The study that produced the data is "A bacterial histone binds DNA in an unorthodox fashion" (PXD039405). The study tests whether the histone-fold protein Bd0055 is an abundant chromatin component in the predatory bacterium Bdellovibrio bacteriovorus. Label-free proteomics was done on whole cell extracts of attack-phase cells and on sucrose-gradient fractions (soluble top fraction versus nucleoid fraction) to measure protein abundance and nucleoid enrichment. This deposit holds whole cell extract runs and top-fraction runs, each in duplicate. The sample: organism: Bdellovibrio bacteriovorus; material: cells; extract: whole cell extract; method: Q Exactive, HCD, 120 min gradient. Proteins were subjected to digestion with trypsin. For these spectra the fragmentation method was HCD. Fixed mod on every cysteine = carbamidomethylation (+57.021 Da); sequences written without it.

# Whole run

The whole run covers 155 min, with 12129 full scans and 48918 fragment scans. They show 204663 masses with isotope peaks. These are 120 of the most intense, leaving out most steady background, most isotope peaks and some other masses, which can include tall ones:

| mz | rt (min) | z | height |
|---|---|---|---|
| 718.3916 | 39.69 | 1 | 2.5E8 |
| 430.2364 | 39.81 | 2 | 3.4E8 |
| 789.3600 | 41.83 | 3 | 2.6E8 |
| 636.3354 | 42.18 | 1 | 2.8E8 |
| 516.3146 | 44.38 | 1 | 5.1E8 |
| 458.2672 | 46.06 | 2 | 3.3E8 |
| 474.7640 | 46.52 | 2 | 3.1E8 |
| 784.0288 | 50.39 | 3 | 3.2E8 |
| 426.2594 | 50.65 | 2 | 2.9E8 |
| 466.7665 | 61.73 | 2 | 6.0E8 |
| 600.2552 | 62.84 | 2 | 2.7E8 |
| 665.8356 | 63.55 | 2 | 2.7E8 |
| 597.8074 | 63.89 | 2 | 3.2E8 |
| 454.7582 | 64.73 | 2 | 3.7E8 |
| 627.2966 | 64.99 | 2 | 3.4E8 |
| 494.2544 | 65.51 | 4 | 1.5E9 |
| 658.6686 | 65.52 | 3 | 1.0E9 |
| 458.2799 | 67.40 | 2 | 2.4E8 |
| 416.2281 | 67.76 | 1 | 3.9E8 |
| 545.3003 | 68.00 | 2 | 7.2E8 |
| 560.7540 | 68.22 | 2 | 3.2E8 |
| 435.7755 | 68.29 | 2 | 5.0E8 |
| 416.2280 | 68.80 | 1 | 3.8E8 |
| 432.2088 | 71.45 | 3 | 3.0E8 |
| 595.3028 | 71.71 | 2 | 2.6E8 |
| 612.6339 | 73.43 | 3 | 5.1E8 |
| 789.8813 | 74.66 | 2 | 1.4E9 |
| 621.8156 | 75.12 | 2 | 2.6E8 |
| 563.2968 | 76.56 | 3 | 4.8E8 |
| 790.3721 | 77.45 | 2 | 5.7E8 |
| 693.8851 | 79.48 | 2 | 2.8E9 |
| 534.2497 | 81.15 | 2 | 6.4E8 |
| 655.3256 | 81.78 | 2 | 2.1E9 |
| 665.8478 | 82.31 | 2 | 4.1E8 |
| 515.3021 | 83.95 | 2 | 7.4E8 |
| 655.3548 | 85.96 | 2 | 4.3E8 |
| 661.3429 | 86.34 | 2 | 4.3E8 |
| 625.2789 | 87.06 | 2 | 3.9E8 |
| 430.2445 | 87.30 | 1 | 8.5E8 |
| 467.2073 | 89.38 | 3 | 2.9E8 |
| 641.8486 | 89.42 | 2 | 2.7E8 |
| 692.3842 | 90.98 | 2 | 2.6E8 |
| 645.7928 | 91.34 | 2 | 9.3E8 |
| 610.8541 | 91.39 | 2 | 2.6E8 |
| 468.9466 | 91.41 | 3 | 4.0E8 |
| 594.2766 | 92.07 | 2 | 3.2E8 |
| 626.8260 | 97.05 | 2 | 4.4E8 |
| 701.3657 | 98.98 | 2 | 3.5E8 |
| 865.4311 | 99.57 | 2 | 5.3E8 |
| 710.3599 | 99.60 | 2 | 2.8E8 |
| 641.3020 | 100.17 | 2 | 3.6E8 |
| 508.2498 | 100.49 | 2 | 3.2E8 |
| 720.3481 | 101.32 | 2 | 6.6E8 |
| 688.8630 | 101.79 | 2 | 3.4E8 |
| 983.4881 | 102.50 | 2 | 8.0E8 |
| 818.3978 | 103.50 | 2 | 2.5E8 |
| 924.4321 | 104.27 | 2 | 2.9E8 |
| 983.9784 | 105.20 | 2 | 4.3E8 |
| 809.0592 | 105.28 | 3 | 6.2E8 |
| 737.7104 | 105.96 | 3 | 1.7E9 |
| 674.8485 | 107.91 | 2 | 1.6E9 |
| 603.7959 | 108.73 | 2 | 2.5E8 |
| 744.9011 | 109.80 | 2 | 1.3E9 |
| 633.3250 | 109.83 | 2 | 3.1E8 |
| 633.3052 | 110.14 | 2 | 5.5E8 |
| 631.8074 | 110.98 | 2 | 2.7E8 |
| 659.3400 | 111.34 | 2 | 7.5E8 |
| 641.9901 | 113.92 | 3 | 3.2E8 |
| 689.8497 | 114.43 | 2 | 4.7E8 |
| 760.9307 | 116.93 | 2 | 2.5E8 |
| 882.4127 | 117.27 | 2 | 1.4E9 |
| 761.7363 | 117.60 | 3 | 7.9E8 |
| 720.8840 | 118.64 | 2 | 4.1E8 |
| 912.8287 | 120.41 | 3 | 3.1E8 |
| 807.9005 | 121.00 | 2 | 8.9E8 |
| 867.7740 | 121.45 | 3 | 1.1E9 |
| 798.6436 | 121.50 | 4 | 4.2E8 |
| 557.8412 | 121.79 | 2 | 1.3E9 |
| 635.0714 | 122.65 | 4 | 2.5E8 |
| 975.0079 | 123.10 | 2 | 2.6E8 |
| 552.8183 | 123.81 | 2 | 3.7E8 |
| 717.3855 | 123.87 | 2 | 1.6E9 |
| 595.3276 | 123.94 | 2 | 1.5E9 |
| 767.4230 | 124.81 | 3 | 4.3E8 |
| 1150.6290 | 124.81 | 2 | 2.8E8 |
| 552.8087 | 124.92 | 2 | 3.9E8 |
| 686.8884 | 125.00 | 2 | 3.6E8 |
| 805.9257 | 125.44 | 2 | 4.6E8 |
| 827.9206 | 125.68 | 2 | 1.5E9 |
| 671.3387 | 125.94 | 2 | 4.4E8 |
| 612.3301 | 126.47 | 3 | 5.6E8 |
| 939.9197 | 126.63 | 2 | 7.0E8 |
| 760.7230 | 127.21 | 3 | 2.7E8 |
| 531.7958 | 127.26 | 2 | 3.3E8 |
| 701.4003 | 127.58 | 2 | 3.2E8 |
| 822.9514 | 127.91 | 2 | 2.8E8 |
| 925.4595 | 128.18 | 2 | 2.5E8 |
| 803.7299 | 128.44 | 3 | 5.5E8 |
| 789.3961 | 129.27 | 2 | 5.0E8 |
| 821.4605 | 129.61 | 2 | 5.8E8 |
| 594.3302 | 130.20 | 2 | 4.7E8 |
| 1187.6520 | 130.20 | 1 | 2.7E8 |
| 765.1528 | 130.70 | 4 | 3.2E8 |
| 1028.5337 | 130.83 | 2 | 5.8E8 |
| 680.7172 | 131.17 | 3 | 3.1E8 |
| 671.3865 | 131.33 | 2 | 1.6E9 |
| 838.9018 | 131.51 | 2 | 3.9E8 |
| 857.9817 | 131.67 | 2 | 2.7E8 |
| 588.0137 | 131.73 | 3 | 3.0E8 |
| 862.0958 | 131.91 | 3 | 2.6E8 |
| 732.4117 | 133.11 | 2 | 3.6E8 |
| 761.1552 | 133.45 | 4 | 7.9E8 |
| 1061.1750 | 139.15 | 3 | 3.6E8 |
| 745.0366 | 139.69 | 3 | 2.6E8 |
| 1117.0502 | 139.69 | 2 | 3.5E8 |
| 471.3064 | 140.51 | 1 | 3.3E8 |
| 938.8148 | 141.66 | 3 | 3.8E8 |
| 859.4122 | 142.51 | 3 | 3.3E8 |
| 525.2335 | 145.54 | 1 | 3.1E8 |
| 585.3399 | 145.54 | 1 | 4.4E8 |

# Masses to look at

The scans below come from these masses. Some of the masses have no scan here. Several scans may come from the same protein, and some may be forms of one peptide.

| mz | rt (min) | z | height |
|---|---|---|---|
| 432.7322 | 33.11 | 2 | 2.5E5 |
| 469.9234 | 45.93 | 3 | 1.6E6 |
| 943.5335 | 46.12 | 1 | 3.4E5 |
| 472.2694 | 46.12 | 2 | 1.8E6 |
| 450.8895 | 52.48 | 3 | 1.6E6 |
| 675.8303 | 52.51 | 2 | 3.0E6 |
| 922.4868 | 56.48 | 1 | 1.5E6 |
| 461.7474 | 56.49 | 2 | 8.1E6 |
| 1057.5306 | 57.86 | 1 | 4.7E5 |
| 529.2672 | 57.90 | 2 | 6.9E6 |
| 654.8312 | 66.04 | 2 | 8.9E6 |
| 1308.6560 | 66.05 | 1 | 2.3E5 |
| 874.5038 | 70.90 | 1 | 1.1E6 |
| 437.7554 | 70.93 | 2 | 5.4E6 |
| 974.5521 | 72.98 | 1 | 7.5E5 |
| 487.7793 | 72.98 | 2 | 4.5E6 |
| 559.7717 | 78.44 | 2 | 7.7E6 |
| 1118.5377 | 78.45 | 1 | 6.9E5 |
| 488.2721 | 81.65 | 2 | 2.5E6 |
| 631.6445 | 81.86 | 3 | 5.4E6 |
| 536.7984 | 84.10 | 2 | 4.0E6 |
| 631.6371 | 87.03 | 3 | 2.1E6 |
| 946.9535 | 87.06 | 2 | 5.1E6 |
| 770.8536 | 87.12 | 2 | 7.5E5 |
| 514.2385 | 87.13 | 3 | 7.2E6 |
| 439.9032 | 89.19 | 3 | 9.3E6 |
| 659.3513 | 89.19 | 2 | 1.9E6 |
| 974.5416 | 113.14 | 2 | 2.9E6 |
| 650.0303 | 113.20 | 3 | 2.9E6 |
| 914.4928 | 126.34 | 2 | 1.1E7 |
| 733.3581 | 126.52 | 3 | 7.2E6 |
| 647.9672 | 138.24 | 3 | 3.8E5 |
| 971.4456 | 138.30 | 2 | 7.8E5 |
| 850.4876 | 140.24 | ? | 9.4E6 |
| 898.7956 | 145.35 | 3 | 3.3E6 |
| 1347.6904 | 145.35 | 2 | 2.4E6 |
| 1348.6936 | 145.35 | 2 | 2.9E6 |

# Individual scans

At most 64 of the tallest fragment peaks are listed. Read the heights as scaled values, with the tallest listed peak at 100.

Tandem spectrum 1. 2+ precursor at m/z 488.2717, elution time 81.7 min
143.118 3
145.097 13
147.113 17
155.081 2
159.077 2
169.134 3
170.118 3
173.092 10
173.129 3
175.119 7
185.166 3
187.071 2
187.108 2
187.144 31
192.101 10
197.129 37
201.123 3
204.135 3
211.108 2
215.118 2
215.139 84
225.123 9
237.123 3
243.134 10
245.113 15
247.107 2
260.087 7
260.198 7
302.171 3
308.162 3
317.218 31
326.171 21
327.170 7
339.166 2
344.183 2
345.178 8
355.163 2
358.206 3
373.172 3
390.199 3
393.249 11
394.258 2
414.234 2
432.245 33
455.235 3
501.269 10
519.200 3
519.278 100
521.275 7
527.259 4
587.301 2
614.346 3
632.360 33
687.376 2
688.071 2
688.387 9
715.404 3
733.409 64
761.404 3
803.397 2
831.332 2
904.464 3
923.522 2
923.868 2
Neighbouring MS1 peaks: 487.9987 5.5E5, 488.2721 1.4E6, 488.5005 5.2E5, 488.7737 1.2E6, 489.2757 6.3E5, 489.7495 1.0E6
Explained peaks: 147.113 [y1]; 260.198 [y2]; 317.218 [y3]; 432.245 [y4]; 519.278 [y5]; 632.360 [y6]; 733.409 [y7]; 243.134 [b2]; 344.183 [b3]; 414.234 [y4-H2O]; 501.269 [y5-H2O]; 614.346 [y6-H2O]; 715.404 [y7-H2O]; 358.206 [y7-H2O++]; 225.123 [b2-H2O]; 326.171 [b3-H2O]; 215.139 [a2]; 173.129 [int. LS-CO]; 201.123 [int. LS]; 260.087 [int. SN[Deamidated]G]; 302.171 [int. TLS]; 373.172 [int. LSN[Deamidated]G]
Sequence: EITLSN[Deamidated]GLK
Probability: 99%
Competing matches: none close

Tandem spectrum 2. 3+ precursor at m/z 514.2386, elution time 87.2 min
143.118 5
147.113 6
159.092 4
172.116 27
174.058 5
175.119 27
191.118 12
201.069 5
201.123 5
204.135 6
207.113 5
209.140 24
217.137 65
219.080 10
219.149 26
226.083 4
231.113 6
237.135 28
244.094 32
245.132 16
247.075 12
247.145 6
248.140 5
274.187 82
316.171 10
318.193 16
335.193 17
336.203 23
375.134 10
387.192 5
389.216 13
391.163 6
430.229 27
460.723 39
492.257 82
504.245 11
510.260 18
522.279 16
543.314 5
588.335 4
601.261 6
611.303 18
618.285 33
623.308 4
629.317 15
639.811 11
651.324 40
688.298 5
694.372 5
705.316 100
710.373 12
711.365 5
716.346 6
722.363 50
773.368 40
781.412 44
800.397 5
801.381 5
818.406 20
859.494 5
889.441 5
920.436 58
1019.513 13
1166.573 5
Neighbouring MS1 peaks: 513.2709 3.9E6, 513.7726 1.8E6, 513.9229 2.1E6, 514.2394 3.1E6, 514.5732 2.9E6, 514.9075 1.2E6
Explained peaks: 175.119 [y1]; 492.257 [y4]; 629.317 [y5]; 716.346 [y6]; 773.368 [y7]; 387.192 [y7++]; 920.436 [y8]; 460.723 [y8++]; 1019.513 [y9]; 510.260 [y9++]; 1166.573 [y10]; 247.075 [b2]; 375.134 [b3]; 219.080 [a2]; 391.163 [int. DQF]
Sequence: MDQFVFGSHPYGR
Probability: 99%
Competing matches: none close
Another precursor seems to contribute: HVVWEALSNDDVR/3 at m/z 513.92, with 237.135 [b2]; 274.187 [y2]; 336.203 [b3]; 389.216 [y3]; 504.245 [y4]; 618.285 [y5]; 651.324 [b5]; 705.316 [y6]; 722.363 [b6]; 818.406 [y7]; 889.441 [y8]

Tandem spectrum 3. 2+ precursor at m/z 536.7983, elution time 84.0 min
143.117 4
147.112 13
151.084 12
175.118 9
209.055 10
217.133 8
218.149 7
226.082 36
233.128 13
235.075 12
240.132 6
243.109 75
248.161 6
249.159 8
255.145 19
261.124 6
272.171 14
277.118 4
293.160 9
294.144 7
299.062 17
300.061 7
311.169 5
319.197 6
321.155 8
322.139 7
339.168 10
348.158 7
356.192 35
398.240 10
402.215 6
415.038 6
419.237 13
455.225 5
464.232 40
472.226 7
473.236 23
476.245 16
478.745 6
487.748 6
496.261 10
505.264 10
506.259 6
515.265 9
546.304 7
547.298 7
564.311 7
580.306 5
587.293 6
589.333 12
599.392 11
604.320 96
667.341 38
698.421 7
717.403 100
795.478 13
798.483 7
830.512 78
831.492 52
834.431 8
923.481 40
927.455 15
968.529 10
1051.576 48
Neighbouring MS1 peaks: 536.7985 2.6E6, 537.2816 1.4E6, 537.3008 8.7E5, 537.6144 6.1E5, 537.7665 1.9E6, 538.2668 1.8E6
Explained peaks: 175.118 [y1]; 272.171 [y2]; 419.237 [y3]; 547.298 [y4]; 604.320 [y5]; 717.403 [y6]; 243.109 [b2]; 356.192 [b3]; 255.145 [y2-NH3]; 402.215 [y3-NH3]; 587.293 [y5-NH3]; 226.082 [b2-NH3]; 339.168 [b3-NH3]
Sequence: NQLIGQFPR
Probability: 99%
Competing matches: none close
Another precursor seems to contribute: FPYSNFATK/2 at m/z 537.77, with 147.112 [y1]; 248.161 [y2]; 319.197 [y3]; 580.306 [y5]; 667.341 [y6]; 927.455 [y8]

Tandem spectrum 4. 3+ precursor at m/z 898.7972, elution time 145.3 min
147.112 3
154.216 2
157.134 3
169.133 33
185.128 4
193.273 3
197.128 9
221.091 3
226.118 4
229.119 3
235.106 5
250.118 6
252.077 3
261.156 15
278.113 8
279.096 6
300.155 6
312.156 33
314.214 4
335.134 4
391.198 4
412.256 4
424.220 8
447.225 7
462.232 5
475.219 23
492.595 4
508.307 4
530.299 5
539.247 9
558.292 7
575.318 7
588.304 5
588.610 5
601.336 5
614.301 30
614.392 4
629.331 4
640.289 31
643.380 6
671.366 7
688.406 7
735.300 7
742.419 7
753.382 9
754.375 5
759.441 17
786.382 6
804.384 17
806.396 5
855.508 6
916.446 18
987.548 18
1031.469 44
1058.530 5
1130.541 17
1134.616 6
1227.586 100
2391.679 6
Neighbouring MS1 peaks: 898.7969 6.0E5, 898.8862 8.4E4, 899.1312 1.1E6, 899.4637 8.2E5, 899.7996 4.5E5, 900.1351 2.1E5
Explained peaks: 147.112 [y1]; 261.156 [y2]; 424.220 [y3]; 539.247 [y4]; 640.289 [y5]; 753.382 [y6]; 916.446 [y7]; 1031.469 [y8]; 1130.541 [y9]; 1227.586 [y10]; 614.301 [y10++]; 185.128 [b2]; 462.232 [b4]; 575.318 [b5]; 688.406 [b6]; 759.441 [b7]; 987.548 [b9]; 1134.616 [b10]; 558.292 [b5-NH3]; 671.366 [b6-NH3]; 742.419 [b7-NH3]; 855.508 [b8-NH3]; 157.134 [a2]; 169.133 [int. PV-CO]; 197.128 [int. PV]; 221.091 [int. YG]; 229.119 [int. LD]; 235.106 [int. AY]; 250.118 [int. YN-CO]; 278.113 [int. YN]; 279.096 [int. DY]; 300.155 [int. ALD]; 312.156 [int. PVD]; 391.198 [int. YNL]; 412.256 [int. NLLA]; 447.225 [int. ALDF]; 475.219 [int. PVDY]; 588.304 [int. PVDYL]
Sequence: LAYNLLALDFYGIPVDYLTDYNK
Probability: 99%
Competing matches: none close

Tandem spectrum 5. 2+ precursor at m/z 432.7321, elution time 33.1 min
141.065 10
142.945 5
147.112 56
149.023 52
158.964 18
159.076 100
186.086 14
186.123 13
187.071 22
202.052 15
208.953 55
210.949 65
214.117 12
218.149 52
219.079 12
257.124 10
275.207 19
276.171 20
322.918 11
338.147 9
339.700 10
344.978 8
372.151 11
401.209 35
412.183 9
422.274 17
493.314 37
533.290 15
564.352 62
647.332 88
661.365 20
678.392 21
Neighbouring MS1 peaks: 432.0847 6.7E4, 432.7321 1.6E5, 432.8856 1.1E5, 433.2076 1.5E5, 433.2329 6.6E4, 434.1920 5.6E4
Explained peaks: 147.112 [y1]; 275.207 [y2]; 422.274 [y3]; 493.314 [y4]; 564.352 [y5]; 678.392 [y6]; 339.700 [y6++]; 187.071 [b2]; 372.151 [b4]; 661.365 [y6-NH3]; 159.076 [a2]; 186.086 [int. AN]; 257.124 [int. ANA]; 276.171 [int. FK]
Sequence: DANAAFKK
Probability: 99%
Competing matches: none close

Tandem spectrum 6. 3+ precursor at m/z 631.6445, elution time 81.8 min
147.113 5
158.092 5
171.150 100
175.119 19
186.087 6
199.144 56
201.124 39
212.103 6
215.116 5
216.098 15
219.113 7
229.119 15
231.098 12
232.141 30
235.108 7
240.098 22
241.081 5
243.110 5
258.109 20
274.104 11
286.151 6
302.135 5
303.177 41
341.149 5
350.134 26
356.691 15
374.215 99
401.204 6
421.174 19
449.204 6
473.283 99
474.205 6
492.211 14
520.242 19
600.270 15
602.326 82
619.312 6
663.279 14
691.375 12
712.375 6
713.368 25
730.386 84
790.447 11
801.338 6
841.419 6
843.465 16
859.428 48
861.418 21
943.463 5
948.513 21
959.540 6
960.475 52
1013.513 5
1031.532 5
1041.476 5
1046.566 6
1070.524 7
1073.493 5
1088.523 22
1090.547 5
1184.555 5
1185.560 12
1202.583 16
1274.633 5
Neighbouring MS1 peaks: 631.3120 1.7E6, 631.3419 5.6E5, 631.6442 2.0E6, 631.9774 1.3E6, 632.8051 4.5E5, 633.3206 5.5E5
Explained peaks: 175.119 [y1]; 232.141 [y2]; 303.177 [y3]; 374.215 [y4]; 473.283 [y5]; 602.326 [y6]; 730.386 [y7]; 859.428 [y8]; 960.475 [y9]; 1088.523 [y11]; 1202.583 [y12]; 199.144 [b2]; 401.204 [b4]; 619.312 [b6]; 861.418 [b9]; 158.092 [y1-NH3]; 215.116 [y2-NH3]; 286.151 [y3-NH3]; 712.375 [y7-H2O]; 356.691 [y7-H2O++]; 841.419 [y8-H2O]; 1013.513 [y10-H2O]; 1070.524 [y11-H2O]; 1184.555 [y12-H2O]; 1185.560 [y12-NH3]; 171.150 [a2]; 186.087 [int. AN]; 201.124 [int. EV-CO]; 219.113 [int. FA]; 229.119 [int. EV]; 231.098 [int. TE]; 240.098 [int. EQ-H2O]; 243.110 [int. ANG]; 258.109 [int. EQ]; 302.135 [int. VSD]; 350.134 [int. SDF]; 421.174 [int. SDFA]; 449.204 [int. VSDF]
Sequence: VVSDFAANGATEQEVAAGR isolated at M+1
Probability: 99%
Competing matches: none close

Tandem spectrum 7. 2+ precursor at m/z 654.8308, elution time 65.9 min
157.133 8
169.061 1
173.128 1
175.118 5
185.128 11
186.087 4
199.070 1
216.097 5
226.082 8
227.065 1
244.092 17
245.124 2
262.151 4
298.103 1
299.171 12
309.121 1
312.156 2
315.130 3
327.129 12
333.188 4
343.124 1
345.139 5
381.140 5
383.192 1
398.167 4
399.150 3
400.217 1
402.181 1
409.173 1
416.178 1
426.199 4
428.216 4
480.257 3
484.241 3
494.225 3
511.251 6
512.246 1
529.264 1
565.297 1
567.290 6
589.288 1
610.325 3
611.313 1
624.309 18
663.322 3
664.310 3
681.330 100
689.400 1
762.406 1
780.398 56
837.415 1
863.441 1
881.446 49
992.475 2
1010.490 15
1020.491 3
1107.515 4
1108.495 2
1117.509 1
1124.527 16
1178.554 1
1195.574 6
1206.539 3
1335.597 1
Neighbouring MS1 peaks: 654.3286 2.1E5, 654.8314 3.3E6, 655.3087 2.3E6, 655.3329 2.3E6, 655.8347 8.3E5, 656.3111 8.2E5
Explained peaks: 175.118 [y1]; 262.151 [y2]; 333.188 [y3]; 480.257 [y4]; 567.290 [y5]; 624.309 [y6]; 681.330 [y7]; 780.398 [y8]; 881.446 [y9]; 1010.490 [y10]; 1124.527 [y11]; 1195.574 [y12]; 185.128 [b2]; 299.171 [b3]; 428.216 [b4]; 529.264 [b5]; 245.124 [y2-NH3]; 663.322 [y7-H2O]; 664.310 [y7-NH3]; 863.441 [y9-H2O]; 992.475 [y10-H2O]; 1107.515 [y11-NH3]; 1178.554 [y12-NH3]; 589.288 [y12-H2O++]; 511.251 [b5-H2O]; 610.325 [b6-H2O]; 1117.509 [b12-NH3]; 157.133 [a2]; 400.217 [a4]; 186.087 [int. AN]; 216.097 [int. NE-CO]; 226.082 [int. NE-H2O]; 244.092 [int. NE]; 315.130 [int. ANE]; 327.129 [int. NET-H2O]; 345.139 [int. NET]; 416.178 [int. ANET]
Sequence: LANETVGGSFASR
Probability: 99%
Competing matches: none close

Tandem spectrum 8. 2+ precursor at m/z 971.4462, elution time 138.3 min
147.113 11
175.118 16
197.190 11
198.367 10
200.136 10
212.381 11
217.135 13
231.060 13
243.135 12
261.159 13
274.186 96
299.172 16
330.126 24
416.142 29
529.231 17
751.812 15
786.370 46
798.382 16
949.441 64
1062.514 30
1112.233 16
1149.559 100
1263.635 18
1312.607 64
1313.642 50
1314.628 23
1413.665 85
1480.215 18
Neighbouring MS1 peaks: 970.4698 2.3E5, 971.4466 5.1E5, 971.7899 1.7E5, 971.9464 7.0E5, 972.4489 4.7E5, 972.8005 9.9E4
Explained peaks: 175.118 [y1]; 274.186 [y2]; 786.370 [y6]; 949.441 [y7]; 1062.514 [y8]; 1149.559 [y9]; 1312.607 [y10]; 1413.665 [y11]; 231.060 [b2]; 416.142 [b4]; 529.231 [b5]; 299.172 [int. QGL]
Sequence: DDQGLTYSIYSYFDVR
Probability: 99%
Competing matches: none close

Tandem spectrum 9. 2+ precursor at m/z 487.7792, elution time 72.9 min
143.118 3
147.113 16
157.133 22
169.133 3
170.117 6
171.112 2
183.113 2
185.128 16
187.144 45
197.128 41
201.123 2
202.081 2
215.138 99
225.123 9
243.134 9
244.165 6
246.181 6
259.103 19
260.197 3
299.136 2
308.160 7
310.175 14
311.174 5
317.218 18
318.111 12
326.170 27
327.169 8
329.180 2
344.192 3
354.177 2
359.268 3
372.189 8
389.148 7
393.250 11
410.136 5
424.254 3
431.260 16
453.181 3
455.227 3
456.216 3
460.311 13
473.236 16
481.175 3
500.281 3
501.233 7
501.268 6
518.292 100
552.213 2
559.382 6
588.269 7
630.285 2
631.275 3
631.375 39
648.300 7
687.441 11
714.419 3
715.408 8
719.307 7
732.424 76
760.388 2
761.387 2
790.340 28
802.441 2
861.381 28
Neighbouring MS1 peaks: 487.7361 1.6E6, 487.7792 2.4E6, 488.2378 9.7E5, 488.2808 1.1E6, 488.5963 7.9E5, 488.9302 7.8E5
Compared with scan 1, this peptide measures about 0.99 Da lighter. The peaks in common include that scan's b2, y1, y2 and y3. Shifted by that mass: scan 1's y4 to 431.260, y5 to 518.292, y6 to 631.375, y7 to 732.424.
Explained peaks: 147.113 [y1]; 260.197 [y2]; 317.218 [y3]; 431.260 [y4]; 518.292 [y5]; 631.375 [y6]; 732.424 [y7]; 243.134 [b2]; 500.281 [y5-H2O]; 501.268 [y5-NH3]; 714.419 [y7-H2O]; 225.123 [b2-H2O]; 326.170 [b3-H2O]; 215.138 [a2]; 143.118 [int. GL-CO]; 171.112 [int. GL]; 183.113 [int. LS-H2O]; 201.123 [int. LS]; 202.081 [int. SN]; 259.103 [int. SNG]; 372.189 [int. LSNG]
Sequence: EITLSNGLK
Probability: 99%
Competing matches: none close

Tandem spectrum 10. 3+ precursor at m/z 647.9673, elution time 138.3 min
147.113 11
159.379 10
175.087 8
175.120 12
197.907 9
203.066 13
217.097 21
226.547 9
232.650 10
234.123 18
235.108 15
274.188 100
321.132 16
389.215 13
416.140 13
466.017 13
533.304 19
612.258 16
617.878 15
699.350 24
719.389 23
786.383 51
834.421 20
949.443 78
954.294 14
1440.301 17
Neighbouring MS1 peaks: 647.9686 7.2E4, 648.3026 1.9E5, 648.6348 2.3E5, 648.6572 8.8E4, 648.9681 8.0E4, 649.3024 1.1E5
Same neutral mass as scan 8, at another charge and at about the same time. Shared peaks include that scan's b4, y1, y2, y6 and y7.
Explained peaks: 175.120 [y1]; 274.188 [y2]; 389.215 [y3]; 699.350 [y5]; 786.383 [y6]; 949.443 [y7]; 416.140 [b4]; 612.258 [b6-H2O]; 203.066 [a2]
Sequence: DDQGLTYSIYSYFDVR
Probability: 90%
Competing matches: none close

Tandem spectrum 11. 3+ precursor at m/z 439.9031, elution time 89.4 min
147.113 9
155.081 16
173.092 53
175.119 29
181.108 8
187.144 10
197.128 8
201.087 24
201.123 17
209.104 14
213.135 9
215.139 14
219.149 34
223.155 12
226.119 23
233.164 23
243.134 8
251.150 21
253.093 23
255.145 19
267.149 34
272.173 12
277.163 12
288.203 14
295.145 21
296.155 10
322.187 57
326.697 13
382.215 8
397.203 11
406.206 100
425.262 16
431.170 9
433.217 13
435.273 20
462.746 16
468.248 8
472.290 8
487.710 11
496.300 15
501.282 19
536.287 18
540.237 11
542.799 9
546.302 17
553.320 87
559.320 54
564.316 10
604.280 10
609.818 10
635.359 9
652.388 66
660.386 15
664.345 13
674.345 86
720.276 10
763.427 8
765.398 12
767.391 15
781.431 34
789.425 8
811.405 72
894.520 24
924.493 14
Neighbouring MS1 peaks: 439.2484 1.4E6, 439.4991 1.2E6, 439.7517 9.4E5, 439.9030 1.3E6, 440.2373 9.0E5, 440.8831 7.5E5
Explained peaks: 175.119 [y1]; 272.173 [y2]; 472.290 [y4]; 559.320 [y5]; 674.345 [y6]; 811.405 [y7]; 406.206 [y7++]; 924.493 [y8]; 462.746 [y8++]; 536.287 [y9++]; 609.818 [y10++]; 255.145 [y2-NH3]; 397.203 [y7-H2O++]; 219.149 [a2]
Sequence: VFFIHDSSLPR
Probability: 99%
Competing matches: none close
Another precursor seems to contribute: AELAHLPQLEVGAHLR/4 at m/z 439.25, with 201.087 [b2]; 288.203 [y2]; 425.262 [y3]; 496.300 [y4]; 553.320 [y5]; 652.388 [y6]; 781.431 [y7]; 894.520 [y8]

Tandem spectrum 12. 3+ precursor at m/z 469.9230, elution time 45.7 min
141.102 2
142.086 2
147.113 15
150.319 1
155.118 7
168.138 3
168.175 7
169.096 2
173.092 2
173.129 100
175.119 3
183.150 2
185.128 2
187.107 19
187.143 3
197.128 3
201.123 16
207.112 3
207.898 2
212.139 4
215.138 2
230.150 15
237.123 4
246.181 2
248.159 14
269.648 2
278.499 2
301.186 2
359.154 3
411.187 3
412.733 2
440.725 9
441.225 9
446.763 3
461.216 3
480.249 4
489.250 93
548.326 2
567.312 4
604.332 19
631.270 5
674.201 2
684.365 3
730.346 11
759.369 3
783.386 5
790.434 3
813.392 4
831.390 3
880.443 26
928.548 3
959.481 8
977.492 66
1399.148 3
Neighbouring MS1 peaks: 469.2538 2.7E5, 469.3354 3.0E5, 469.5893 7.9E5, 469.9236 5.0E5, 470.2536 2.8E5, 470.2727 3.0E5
Explained peaks: 147.113 [y1]; 248.159 [y2]; 567.312 [y5]; 783.386 [y7]; 880.443 [y8]; 440.725 [y8++]; 977.492 [y9]; 489.250 [y9++]; 201.123 [b2]; 230.150 [y2-H2O]; 959.481 [y9-H2O]; 480.249 [y9-H2O++]; 173.129 [a2]; 411.187 [int. PPSE]; 631.270 [int. PPSEGY]; 441.225 [y8++ M+1]
Sequence: TVTKPPSEGYVTK isolated at M+1
Probability: 99%
Competing matches: none close

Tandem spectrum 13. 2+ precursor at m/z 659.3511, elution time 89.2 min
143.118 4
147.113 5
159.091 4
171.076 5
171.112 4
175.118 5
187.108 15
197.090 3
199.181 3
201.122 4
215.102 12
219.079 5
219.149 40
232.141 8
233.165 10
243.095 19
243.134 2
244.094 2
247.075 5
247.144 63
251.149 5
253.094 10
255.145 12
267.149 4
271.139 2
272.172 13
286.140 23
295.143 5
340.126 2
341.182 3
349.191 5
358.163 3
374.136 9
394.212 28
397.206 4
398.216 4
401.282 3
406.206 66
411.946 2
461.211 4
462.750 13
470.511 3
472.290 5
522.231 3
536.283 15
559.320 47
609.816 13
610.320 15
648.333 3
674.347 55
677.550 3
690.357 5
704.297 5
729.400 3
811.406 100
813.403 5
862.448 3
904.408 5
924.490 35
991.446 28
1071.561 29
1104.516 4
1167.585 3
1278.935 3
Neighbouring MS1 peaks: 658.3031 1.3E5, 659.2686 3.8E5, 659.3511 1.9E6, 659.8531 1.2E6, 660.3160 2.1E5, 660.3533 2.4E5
The same neutral mass as scan 11, at another charge and at about the same time. Recurring here: scan 11's y5, y6, y7, y7++, y8, y8++, y9++ and y10++.
Explained peaks: 175.118 [y1]; 272.172 [y2]; 472.290 [y4]; 559.320 [y5]; 674.347 [y6]; 811.406 [y7]; 406.206 [y7++]; 924.490 [y8]; 462.750 [y8++]; 1071.561 [y9]; 536.283 [y9++]; 609.816 [y10++]; 247.144 [b2]; 394.212 [b3]; 255.145 [y2-NH3]; 397.206 [y7-H2O++]; 219.149 [a2]; 201.122 [int. SL]; 251.149 [int. IH]; 253.094 [int. HD]; 267.149 [int. FF-CO]; 295.143 [int. FF]; 340.126 [int. HDS]; 398.216 [int. FIH]; 610.320 [y10++ M+1]
Sequence: VFFIHDSSLPR
Probability: 99%
Competing matches: none close

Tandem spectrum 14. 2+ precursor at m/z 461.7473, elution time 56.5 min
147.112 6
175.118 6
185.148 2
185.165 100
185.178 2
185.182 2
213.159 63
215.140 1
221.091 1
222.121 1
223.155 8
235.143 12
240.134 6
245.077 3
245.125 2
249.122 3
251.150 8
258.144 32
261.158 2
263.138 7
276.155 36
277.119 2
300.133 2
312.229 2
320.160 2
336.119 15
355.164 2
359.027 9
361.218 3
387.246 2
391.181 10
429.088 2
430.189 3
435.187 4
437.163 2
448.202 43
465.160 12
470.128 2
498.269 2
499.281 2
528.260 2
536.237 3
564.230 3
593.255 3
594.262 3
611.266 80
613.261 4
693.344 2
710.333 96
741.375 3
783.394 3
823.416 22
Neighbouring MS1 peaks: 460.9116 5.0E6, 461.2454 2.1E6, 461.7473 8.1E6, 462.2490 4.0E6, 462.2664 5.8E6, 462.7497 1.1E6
Explained peaks: 147.112 [y1]; 276.155 [y2]; 391.181 [y3]; 448.202 [y4]; 611.266 [y5]; 710.333 [y6]; 823.416 [y7]; 213.159 [b2]; 312.229 [b3]; 258.144 [y2-H2O]; 430.189 [y4-H2O]; 593.255 [y5-H2O]; 185.165 [a2]; 221.091 [int. YG]; 235.143 [int. VY-CO]; 245.077 [int. DE]; 263.138 [int. VY]; 320.160 [int. VYG]; 336.119 [int. YGD]; 435.187 [int. VYGD]; 465.160 [int. YGDE]
Sequence: VLVYGDEK
Probability: 99%
Competing matches: none close

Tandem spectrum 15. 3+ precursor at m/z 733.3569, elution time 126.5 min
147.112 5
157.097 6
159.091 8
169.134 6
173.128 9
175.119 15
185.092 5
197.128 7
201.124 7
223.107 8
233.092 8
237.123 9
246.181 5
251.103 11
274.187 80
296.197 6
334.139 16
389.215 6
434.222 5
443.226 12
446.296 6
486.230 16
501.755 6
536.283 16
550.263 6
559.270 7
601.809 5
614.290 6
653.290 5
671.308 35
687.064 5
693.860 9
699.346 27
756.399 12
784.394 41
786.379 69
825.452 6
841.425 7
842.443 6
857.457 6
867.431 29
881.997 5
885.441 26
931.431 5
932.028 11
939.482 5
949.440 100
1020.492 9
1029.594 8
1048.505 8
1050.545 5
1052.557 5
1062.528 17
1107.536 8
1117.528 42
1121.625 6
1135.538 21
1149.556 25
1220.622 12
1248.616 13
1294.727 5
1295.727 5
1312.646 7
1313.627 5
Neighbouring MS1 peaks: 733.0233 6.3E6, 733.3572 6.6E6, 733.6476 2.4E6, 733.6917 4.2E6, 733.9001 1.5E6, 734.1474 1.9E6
Explained peaks: 175.119 [y1]; 274.187 [y2]; 389.215 [y3]; 536.283 [y4]; 699.346 [y5]; 786.379 [y6]; 949.440 [y7]; 1062.528 [y8]; 1149.556 [y9]; 486.230 [b4]; 614.290 [b5]; 671.308 [b6]; 784.394 [b7]; 885.441 [b8]; 443.226 [b8++]; 1048.505 [b9]; 1135.538 [b10]; 1248.616 [b11]; 931.431 [y7-H2O]; 867.431 [b8-H2O]; 434.222 [b8-H2O++]; 1117.528 [b10-H2O]; 559.270 [b10-H2O++]; 756.399 [a7]; 1107.536 [a10]; 1220.622 [a11]; 173.128 [int. SI-CO]; 201.124 [int. SI]; 223.107 [int. YS-CO]; 233.092 [int. YS-H2O]; 251.103 [int. YS]
Sequence: VRDDQGLTYSIYSYFDVR isolated at M+1
Probability: 99%
Competing matches: none close

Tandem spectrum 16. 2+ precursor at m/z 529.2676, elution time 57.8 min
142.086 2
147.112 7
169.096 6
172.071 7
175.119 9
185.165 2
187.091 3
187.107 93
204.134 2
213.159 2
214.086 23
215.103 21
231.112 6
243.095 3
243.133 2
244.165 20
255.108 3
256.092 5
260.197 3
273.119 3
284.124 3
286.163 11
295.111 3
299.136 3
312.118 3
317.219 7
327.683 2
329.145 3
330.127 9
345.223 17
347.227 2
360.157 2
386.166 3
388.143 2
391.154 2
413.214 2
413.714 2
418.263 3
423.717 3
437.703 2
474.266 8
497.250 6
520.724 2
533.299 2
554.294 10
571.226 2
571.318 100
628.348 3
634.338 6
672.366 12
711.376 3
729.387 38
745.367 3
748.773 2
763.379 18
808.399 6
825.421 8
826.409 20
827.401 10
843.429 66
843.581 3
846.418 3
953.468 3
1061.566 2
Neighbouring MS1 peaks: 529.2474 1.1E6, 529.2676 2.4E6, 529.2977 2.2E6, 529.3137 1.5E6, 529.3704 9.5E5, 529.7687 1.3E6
Explained peaks: 175.119 [y1]; 345.223 [y3]; 474.266 [y4]; 571.318 [y5]; 286.163 [y5++]; 672.366 [y6]; 729.387 [y7]; 843.429 [y8]; 215.103 [b2]; 329.145 [b3]; 386.166 [b4]; 554.294 [y5-NH3]; 327.683 [y6-H2O++]; 711.376 [y7-H2O]; 825.421 [y8-H2O]; 826.409 [y8-NH3]; 413.214 [y8-H2O++]; 312.118 [b3-NH3]; 187.107 [a2]; 172.071 [int. NG]; 255.108 [int. NGT-H2O]; 273.119 [int. NGT]; 284.124 [int. PEG]; 413.714 [y8-H2O++ M+1]
Sequence: DVNGTPEGLR
Probability: 99%
Competing matches: none close
Another precursor seems to contribute: FM[Oxidation]ETDASLK/2 at m/z 529.25, with 147.112 [y1]; 260.197 [y2]; 295.111 [b2]; 347.227 [y3]; 418.263 [y4]; 634.338 [y6]; 763.379 [y7]

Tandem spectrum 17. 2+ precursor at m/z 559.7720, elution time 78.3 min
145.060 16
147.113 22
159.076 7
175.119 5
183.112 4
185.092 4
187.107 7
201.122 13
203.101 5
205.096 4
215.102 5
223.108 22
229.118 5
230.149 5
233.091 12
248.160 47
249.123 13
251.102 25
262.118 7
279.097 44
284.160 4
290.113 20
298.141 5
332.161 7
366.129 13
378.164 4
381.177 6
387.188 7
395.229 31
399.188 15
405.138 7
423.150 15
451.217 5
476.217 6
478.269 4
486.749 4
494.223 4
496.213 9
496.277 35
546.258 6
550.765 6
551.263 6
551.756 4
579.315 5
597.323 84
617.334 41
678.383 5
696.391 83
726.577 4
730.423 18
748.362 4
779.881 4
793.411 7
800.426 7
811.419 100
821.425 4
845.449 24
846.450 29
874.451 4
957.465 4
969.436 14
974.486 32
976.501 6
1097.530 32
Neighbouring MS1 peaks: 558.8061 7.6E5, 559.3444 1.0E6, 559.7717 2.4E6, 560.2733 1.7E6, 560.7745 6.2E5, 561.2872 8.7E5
Explained peaks: 147.113 [y1]; 248.160 [y2]; 395.229 [y3]; 496.277 [y4]; 597.323 [y5]; 696.391 [y6]; 811.419 [y7]; 974.486 [y8]; 145.060 [b2]; 423.150 [b4]; 230.149 [y2-H2O]; 478.269 [y4-H2O]; 579.315 [y5-H2O]; 678.383 [y6-H2O]; 793.411 [y7-H2O]; 290.113 [b3-H2O]; 405.138 [b4-H2O]; 550.765 [parent-H2O++]; 551.263 [parent-NH3++]; 183.112 [int. VT-H2O]; 185.092 [int. TT-H2O]; 187.107 [int. DV-CO]; 201.122 [int. VT]; 203.101 [int. TT]; 215.102 [int. DV]; 223.108 [int. SY-CO]; 233.091 [int. SY-H2O]; 249.123 [int. TF]; 251.102 [int. SY]; 279.097 [int. YD]; 366.129 [int. SYD]; 378.164 [int. YDV]; 451.217 [int. TTFT]
Sequence: GSYDVTTFTK
Probability: 99%
Competing matches: none close

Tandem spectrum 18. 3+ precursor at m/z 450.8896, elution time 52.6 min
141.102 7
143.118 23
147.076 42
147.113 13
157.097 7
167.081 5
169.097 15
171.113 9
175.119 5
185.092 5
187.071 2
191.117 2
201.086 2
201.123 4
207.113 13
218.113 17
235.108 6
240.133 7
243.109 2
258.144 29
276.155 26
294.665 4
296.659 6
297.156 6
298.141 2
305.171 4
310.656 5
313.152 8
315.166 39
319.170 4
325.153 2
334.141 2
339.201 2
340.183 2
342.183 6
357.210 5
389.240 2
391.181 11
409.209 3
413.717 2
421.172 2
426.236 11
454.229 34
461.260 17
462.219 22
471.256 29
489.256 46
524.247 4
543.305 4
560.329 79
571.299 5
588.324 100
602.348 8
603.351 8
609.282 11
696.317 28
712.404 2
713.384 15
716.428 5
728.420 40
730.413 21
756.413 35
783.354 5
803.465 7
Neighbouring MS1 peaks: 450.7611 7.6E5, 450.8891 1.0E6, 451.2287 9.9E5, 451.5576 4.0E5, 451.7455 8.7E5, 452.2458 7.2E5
Explained peaks: 147.113 [y1]; 276.155 [y2]; 391.181 [y3]; 462.219 [y4]; 609.282 [y5]; 696.317 [y6]; 783.354 [y7]; 357.210 [b3]; 471.256 [b4]; 258.144 [y2-H2O]; 339.201 [b3-H2O]; 340.183 [b3-NH3]; 454.229 [b4-NH3]; 319.170 [b6-H2O++]; 334.141 [int. FAD]; 421.172 [int. SFAD]
Sequence: KIDNPSSFADEK
Probability: 99%
Competing matches: none close
Another precursor seems to contribute: RANFVPAQ/2 at m/z 451.75, with 147.076 [y1]; 218.113 [y2]; 315.166 [y3]; 489.256 [b4]; 588.324 [b5]; 756.413 [b7]

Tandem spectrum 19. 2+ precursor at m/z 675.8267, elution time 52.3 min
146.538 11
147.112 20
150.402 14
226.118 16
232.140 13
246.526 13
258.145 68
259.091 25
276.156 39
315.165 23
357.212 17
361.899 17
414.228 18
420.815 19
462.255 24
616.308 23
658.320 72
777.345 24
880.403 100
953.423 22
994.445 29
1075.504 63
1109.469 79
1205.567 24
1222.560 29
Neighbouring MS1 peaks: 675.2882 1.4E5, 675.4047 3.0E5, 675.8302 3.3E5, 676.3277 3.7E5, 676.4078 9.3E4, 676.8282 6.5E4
Same neutral mass as scan 18, at another charge and at about the same time. Recurring here: that scan's b3, y1 and y2.
Explained peaks: 147.112 [y1]; 276.156 [y2]; 880.403 [y8]; 994.445 [y9]; 1109.469 [y10]; 1222.560 [y11]; 357.212 [b3]; 1075.504 [b10]; 258.145 [y2-H2O]
Sequence: KIDNPSSFADEK
Probability: 90%
Competing matches: none close

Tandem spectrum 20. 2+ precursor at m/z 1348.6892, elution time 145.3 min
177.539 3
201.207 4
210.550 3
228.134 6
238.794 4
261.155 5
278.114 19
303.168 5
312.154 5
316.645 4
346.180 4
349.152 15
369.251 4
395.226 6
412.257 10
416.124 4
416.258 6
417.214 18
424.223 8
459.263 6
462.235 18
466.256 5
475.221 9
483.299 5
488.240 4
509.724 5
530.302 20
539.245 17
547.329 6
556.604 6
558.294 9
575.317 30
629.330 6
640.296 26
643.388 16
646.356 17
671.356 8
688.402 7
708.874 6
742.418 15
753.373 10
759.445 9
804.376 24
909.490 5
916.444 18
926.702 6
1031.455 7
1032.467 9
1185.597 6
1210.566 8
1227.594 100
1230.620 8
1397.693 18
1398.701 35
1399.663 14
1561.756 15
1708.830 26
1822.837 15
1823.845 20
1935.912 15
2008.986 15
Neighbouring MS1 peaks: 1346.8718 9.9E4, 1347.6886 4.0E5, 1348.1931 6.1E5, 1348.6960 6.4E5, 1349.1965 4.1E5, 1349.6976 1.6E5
Explained peaks: 261.155 [y2]; 424.223 [y3]; 539.245 [y4]; 640.296 [y5]; 753.373 [y6]; 916.444 [y7]; 1031.455 [y8]; 1227.594 [y10]; 1397.693 [y12]; 1822.837 [y15]; 1935.912 [y16]; 462.235 [b4]; 575.317 [b5]; 688.402 [b6]; 759.445 [b7]; 1210.566 [y10-NH3]; 558.294 [b5-NH3]; 742.418 [b7-NH3]; 228.134 [int. NL]; 278.114 [int. YN]; 312.154 [int. PVD]; 349.152 [int. AYN]; 412.257 [int. NLLA]; 475.221 [int. PVDY]; 1032.467 [y8 M+1]; 1398.701 [y12 M+1]; 1823.845 [y15 M+1]
Sequence: LAYNLLALDFYGIPVDYLTDYNK isolated at M+2
Probability: 99%
Competing matches: none close

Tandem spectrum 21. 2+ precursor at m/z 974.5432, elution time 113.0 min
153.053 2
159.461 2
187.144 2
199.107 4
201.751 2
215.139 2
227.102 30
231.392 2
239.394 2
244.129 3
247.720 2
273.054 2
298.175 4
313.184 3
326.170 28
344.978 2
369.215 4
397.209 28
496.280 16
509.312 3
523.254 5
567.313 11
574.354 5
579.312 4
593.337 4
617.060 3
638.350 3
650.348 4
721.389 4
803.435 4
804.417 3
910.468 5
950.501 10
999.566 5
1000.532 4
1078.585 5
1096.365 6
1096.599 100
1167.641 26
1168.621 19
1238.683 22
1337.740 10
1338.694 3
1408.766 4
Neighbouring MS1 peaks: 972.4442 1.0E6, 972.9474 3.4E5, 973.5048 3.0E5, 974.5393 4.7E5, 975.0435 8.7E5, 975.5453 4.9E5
Explained peaks: 574.354 [y5]; 803.435 [y7]; 999.566 [y9]; 1096.599 [y10]; 1167.641 [y11]; 1238.683 [y12]; 1337.740 [y13]; 1408.766 [y14]; 215.139 [b2]; 1078.585 [y10-H2O]; 593.337 [b6-H2O]; 187.144 [a2]; 199.107 [int. PE-CO]; 227.102 [int. PE]; 326.170 [int. PEV]; 397.209 [int. PEVA]; 496.280 [int. PEVAV]; 523.254 [int. PPVND]; 567.313 [int. PEVAVA]
Sequence: TIPEVAVAAPPVNDSLQVK
Probability: 99%
Competing matches: none close

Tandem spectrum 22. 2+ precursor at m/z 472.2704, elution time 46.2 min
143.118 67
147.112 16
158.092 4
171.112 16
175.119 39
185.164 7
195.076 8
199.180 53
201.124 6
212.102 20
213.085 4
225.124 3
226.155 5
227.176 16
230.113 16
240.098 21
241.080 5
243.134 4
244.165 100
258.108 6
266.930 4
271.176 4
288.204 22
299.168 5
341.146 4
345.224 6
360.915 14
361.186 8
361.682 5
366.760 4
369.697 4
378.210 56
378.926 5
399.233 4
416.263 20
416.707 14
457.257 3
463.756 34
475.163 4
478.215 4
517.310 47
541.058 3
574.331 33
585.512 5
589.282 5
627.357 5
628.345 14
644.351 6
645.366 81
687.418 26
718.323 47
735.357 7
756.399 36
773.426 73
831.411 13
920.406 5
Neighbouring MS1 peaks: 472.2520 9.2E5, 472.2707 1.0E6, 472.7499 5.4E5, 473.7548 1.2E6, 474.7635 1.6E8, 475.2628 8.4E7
Explained peaks: 175.119 [y1]; 288.204 [y2]; 416.263 [y3]; 517.310 [y4]; 645.366 [y5]; 773.426 [y6]; 171.112 [b2]; 299.168 [b3]; 158.092 [y1-NH3]; 399.233 [y3-NH3]; 627.357 [y5-H2O]; 628.345 [y5-NH3]; 756.399 [y6-NH3]; 378.210 [y6-H2O++]; 143.118 [a2]; 271.176 [a3]; 463.756 [parent-NH3++]; 212.102 [int. QT-H2O]; 230.113 [int. QT]
Sequence: GLQQTQIR
Probability: 99%
Competing matches: none close

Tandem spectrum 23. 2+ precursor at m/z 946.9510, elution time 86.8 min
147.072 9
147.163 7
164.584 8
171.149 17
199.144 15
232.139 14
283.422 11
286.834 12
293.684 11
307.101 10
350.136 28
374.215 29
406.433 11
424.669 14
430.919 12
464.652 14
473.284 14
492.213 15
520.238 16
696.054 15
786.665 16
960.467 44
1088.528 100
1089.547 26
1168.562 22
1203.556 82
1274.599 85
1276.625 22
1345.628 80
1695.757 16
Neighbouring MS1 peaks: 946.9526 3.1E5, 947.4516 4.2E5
Explained peaks: 232.139 [y2]; 374.215 [y4]; 473.284 [y5]; 960.467 [y9]; 1088.528 [y11]; 1203.556 [y12]; 1274.599 [y13]; 1345.628 [y14]; 199.144 [b2]; 171.149 [a2]; 350.136 [int. SDF]
Sequence: VVSDFAAN[Deamidated]GATEQEVAAGR
Probability: 99%
Competing matches: none close

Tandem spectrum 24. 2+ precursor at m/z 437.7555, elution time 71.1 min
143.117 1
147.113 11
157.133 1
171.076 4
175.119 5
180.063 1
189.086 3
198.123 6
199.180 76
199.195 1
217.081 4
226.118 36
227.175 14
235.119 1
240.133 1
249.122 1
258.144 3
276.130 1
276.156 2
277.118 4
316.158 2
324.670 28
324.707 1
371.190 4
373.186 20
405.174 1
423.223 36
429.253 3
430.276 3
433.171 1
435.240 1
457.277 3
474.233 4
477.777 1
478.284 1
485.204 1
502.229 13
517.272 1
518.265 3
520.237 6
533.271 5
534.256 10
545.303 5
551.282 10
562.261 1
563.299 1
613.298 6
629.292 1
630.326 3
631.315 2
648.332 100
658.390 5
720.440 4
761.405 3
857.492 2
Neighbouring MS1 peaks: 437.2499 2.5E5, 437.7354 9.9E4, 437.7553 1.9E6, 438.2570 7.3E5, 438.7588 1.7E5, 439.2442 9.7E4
Explained peaks: 147.113 [y1]; 276.156 [y2]; 423.223 [y3]; 551.282 [y4]; 648.332 [y5]; 324.670 [y5++]; 227.175 [b2]; 258.144 [y2-H2O]; 533.271 [y4-H2O]; 534.256 [y4-NH3]; 630.326 [y5-H2O]; 316.158 [y5-NH3++]; 199.180 [a2]; 198.123 [int. PQ-CO]; 226.118 [int. PQ]; 249.122 [int. FE-CO]; 277.118 [int. FE]; 373.186 [int. PQF]; 405.174 [int. QFE]; 502.229 [int. PQFE]
Sequence: IIPQFEK
Probability: 99%
Competing matches: none close

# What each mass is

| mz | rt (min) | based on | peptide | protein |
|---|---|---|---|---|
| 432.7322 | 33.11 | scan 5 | DANAAFKK | Peptidase, M16 family (Q6MNZ4) |
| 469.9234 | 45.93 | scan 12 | TVTKPPSEGYVTK isolated at M+1 | Peptidase, M16 family (Q6MNZ4) |
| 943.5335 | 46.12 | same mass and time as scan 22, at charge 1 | GLQQTQIR | Peptidase, M16 family (Q6MNZ4) |
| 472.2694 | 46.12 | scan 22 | GLQQTQIR | Peptidase, M16 family (Q6MNZ4) |
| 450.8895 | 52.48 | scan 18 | KIDNPSSFADEK | Peptidase, M16 family (Q6MNZ4) |
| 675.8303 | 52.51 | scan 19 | KIDNPSSFADEK | Peptidase, M16 family (Q6MNZ4) |
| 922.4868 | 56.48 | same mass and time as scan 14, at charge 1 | VLVYGDEK | Peptidase, M16 family (Q6MNZ4) |
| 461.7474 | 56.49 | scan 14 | VLVYGDEK | Peptidase, M16 family (Q6MNZ4) |
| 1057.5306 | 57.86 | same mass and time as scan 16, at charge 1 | DVNGTPEGLR | Peptidase, M16 family (Q6MNZ4) |
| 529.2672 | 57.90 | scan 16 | DVNGTPEGLR | Peptidase, M16 family (Q6MNZ4) |
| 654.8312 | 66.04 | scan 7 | LANETVGGSFASR | Peptidase, M16 family (Q6MNZ4) |
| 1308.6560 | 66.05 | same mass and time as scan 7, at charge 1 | LANETVGGSFASR | Peptidase, M16 family (Q6MNZ4) |
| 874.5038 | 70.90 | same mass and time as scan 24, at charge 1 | IIPQFEK | Peptidase, M16 family (Q6MNZ4) |
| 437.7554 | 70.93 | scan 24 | IIPQFEK | Peptidase, M16 family (Q6MNZ4) |
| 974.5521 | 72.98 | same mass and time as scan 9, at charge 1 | EITLSNGLK | Peptidase, M16 family (Q6MNZ4) |
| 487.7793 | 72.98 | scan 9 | EITLSNGLK | Peptidase, M16 family (Q6MNZ4) |
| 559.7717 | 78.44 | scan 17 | GSYDVTTFTK | Peptidase, M16 family (Q6MNZ4) |
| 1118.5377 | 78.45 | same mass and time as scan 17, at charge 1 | GSYDVTTFTK | Peptidase, M16 family (Q6MNZ4) |
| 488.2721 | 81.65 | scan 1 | EITLSN[Deamidated]GLK | Peptidase, M16 family (Q6MNZ4) |
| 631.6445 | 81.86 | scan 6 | VVSDFAANGATEQEVAAGR isolated at M+1 | Peptidase, M16 family (Q6MNZ4) |
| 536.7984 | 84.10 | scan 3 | NQLIGQFPR | Peptidase, M16 family (Q6MNZ4) |
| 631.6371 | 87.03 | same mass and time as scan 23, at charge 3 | VVSDFAAN[Deamidated]GATEQEVAAGR | Peptidase, M16 family (Q6MNZ4) |
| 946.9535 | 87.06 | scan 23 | VVSDFAAN[Deamidated]GATEQEVAAGR | Peptidase, M16 family (Q6MNZ4) |
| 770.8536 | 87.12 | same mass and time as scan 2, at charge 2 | MDQFVFGSHPYGR | Peptidase, M16 family (Q6MNZ4) |
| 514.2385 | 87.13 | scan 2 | MDQFVFGSHPYGR | Peptidase, M16 family (Q6MNZ4) |
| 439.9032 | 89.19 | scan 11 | VFFIHDSSLPR | Peptidase, M16 family (Q6MNZ4) |
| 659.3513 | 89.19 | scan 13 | VFFIHDSSLPR | Peptidase, M16 family (Q6MNZ4) |
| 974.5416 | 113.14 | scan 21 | TIPEVAVAAPPVNDSLQVK | Peptidase, M16 family (Q6MNZ4) |
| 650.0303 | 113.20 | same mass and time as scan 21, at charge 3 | TIPEVAVAAPPVNDSLQVK | Peptidase, M16 family (Q6MNZ4) |
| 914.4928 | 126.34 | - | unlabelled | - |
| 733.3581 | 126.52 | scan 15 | VRDDQGLTYSIYSYFDVR isolated at M+1 | Peptidase, M16 family (Q6MNZ4) |
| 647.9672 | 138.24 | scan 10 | DDQGLTYSIYSYFDVR | Peptidase, M16 family (Q6MNZ4) |
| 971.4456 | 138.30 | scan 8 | DDQGLTYSIYSYFDVR | Peptidase, M16 family (Q6MNZ4) |
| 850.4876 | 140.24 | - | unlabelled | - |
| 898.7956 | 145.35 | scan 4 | LAYNLLALDFYGIPVDYLTDYNK | Peptidase, M16 family (Q6MNZ4) |
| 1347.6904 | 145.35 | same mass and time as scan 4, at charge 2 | LAYNLLALDFYGIPVDYLTDYNK | Peptidase, M16 family (Q6MNZ4) |
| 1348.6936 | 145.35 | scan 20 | LAYNLLALDFYGIPVDYLTDYNK isolated at M+2 | Peptidase, M16 family (Q6MNZ4) |

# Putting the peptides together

- Scans 1, 2, 3, 4, 5, 6, 7, 8, 9, 10, 11, 12, 13, 14, 15, 16, 17, 18, 19, 20, 21, 22, 23 and 24: 18 peptides of Peptidase, M16 family (Bd1078, Q6MNZ4). These scans cover residues 27-39, 51-70, 177-211, 258-276, 282-289, 307-319, 324-341, 345-354, 368-395, 403-425, 434-441 and 450-464 of its 473 residues.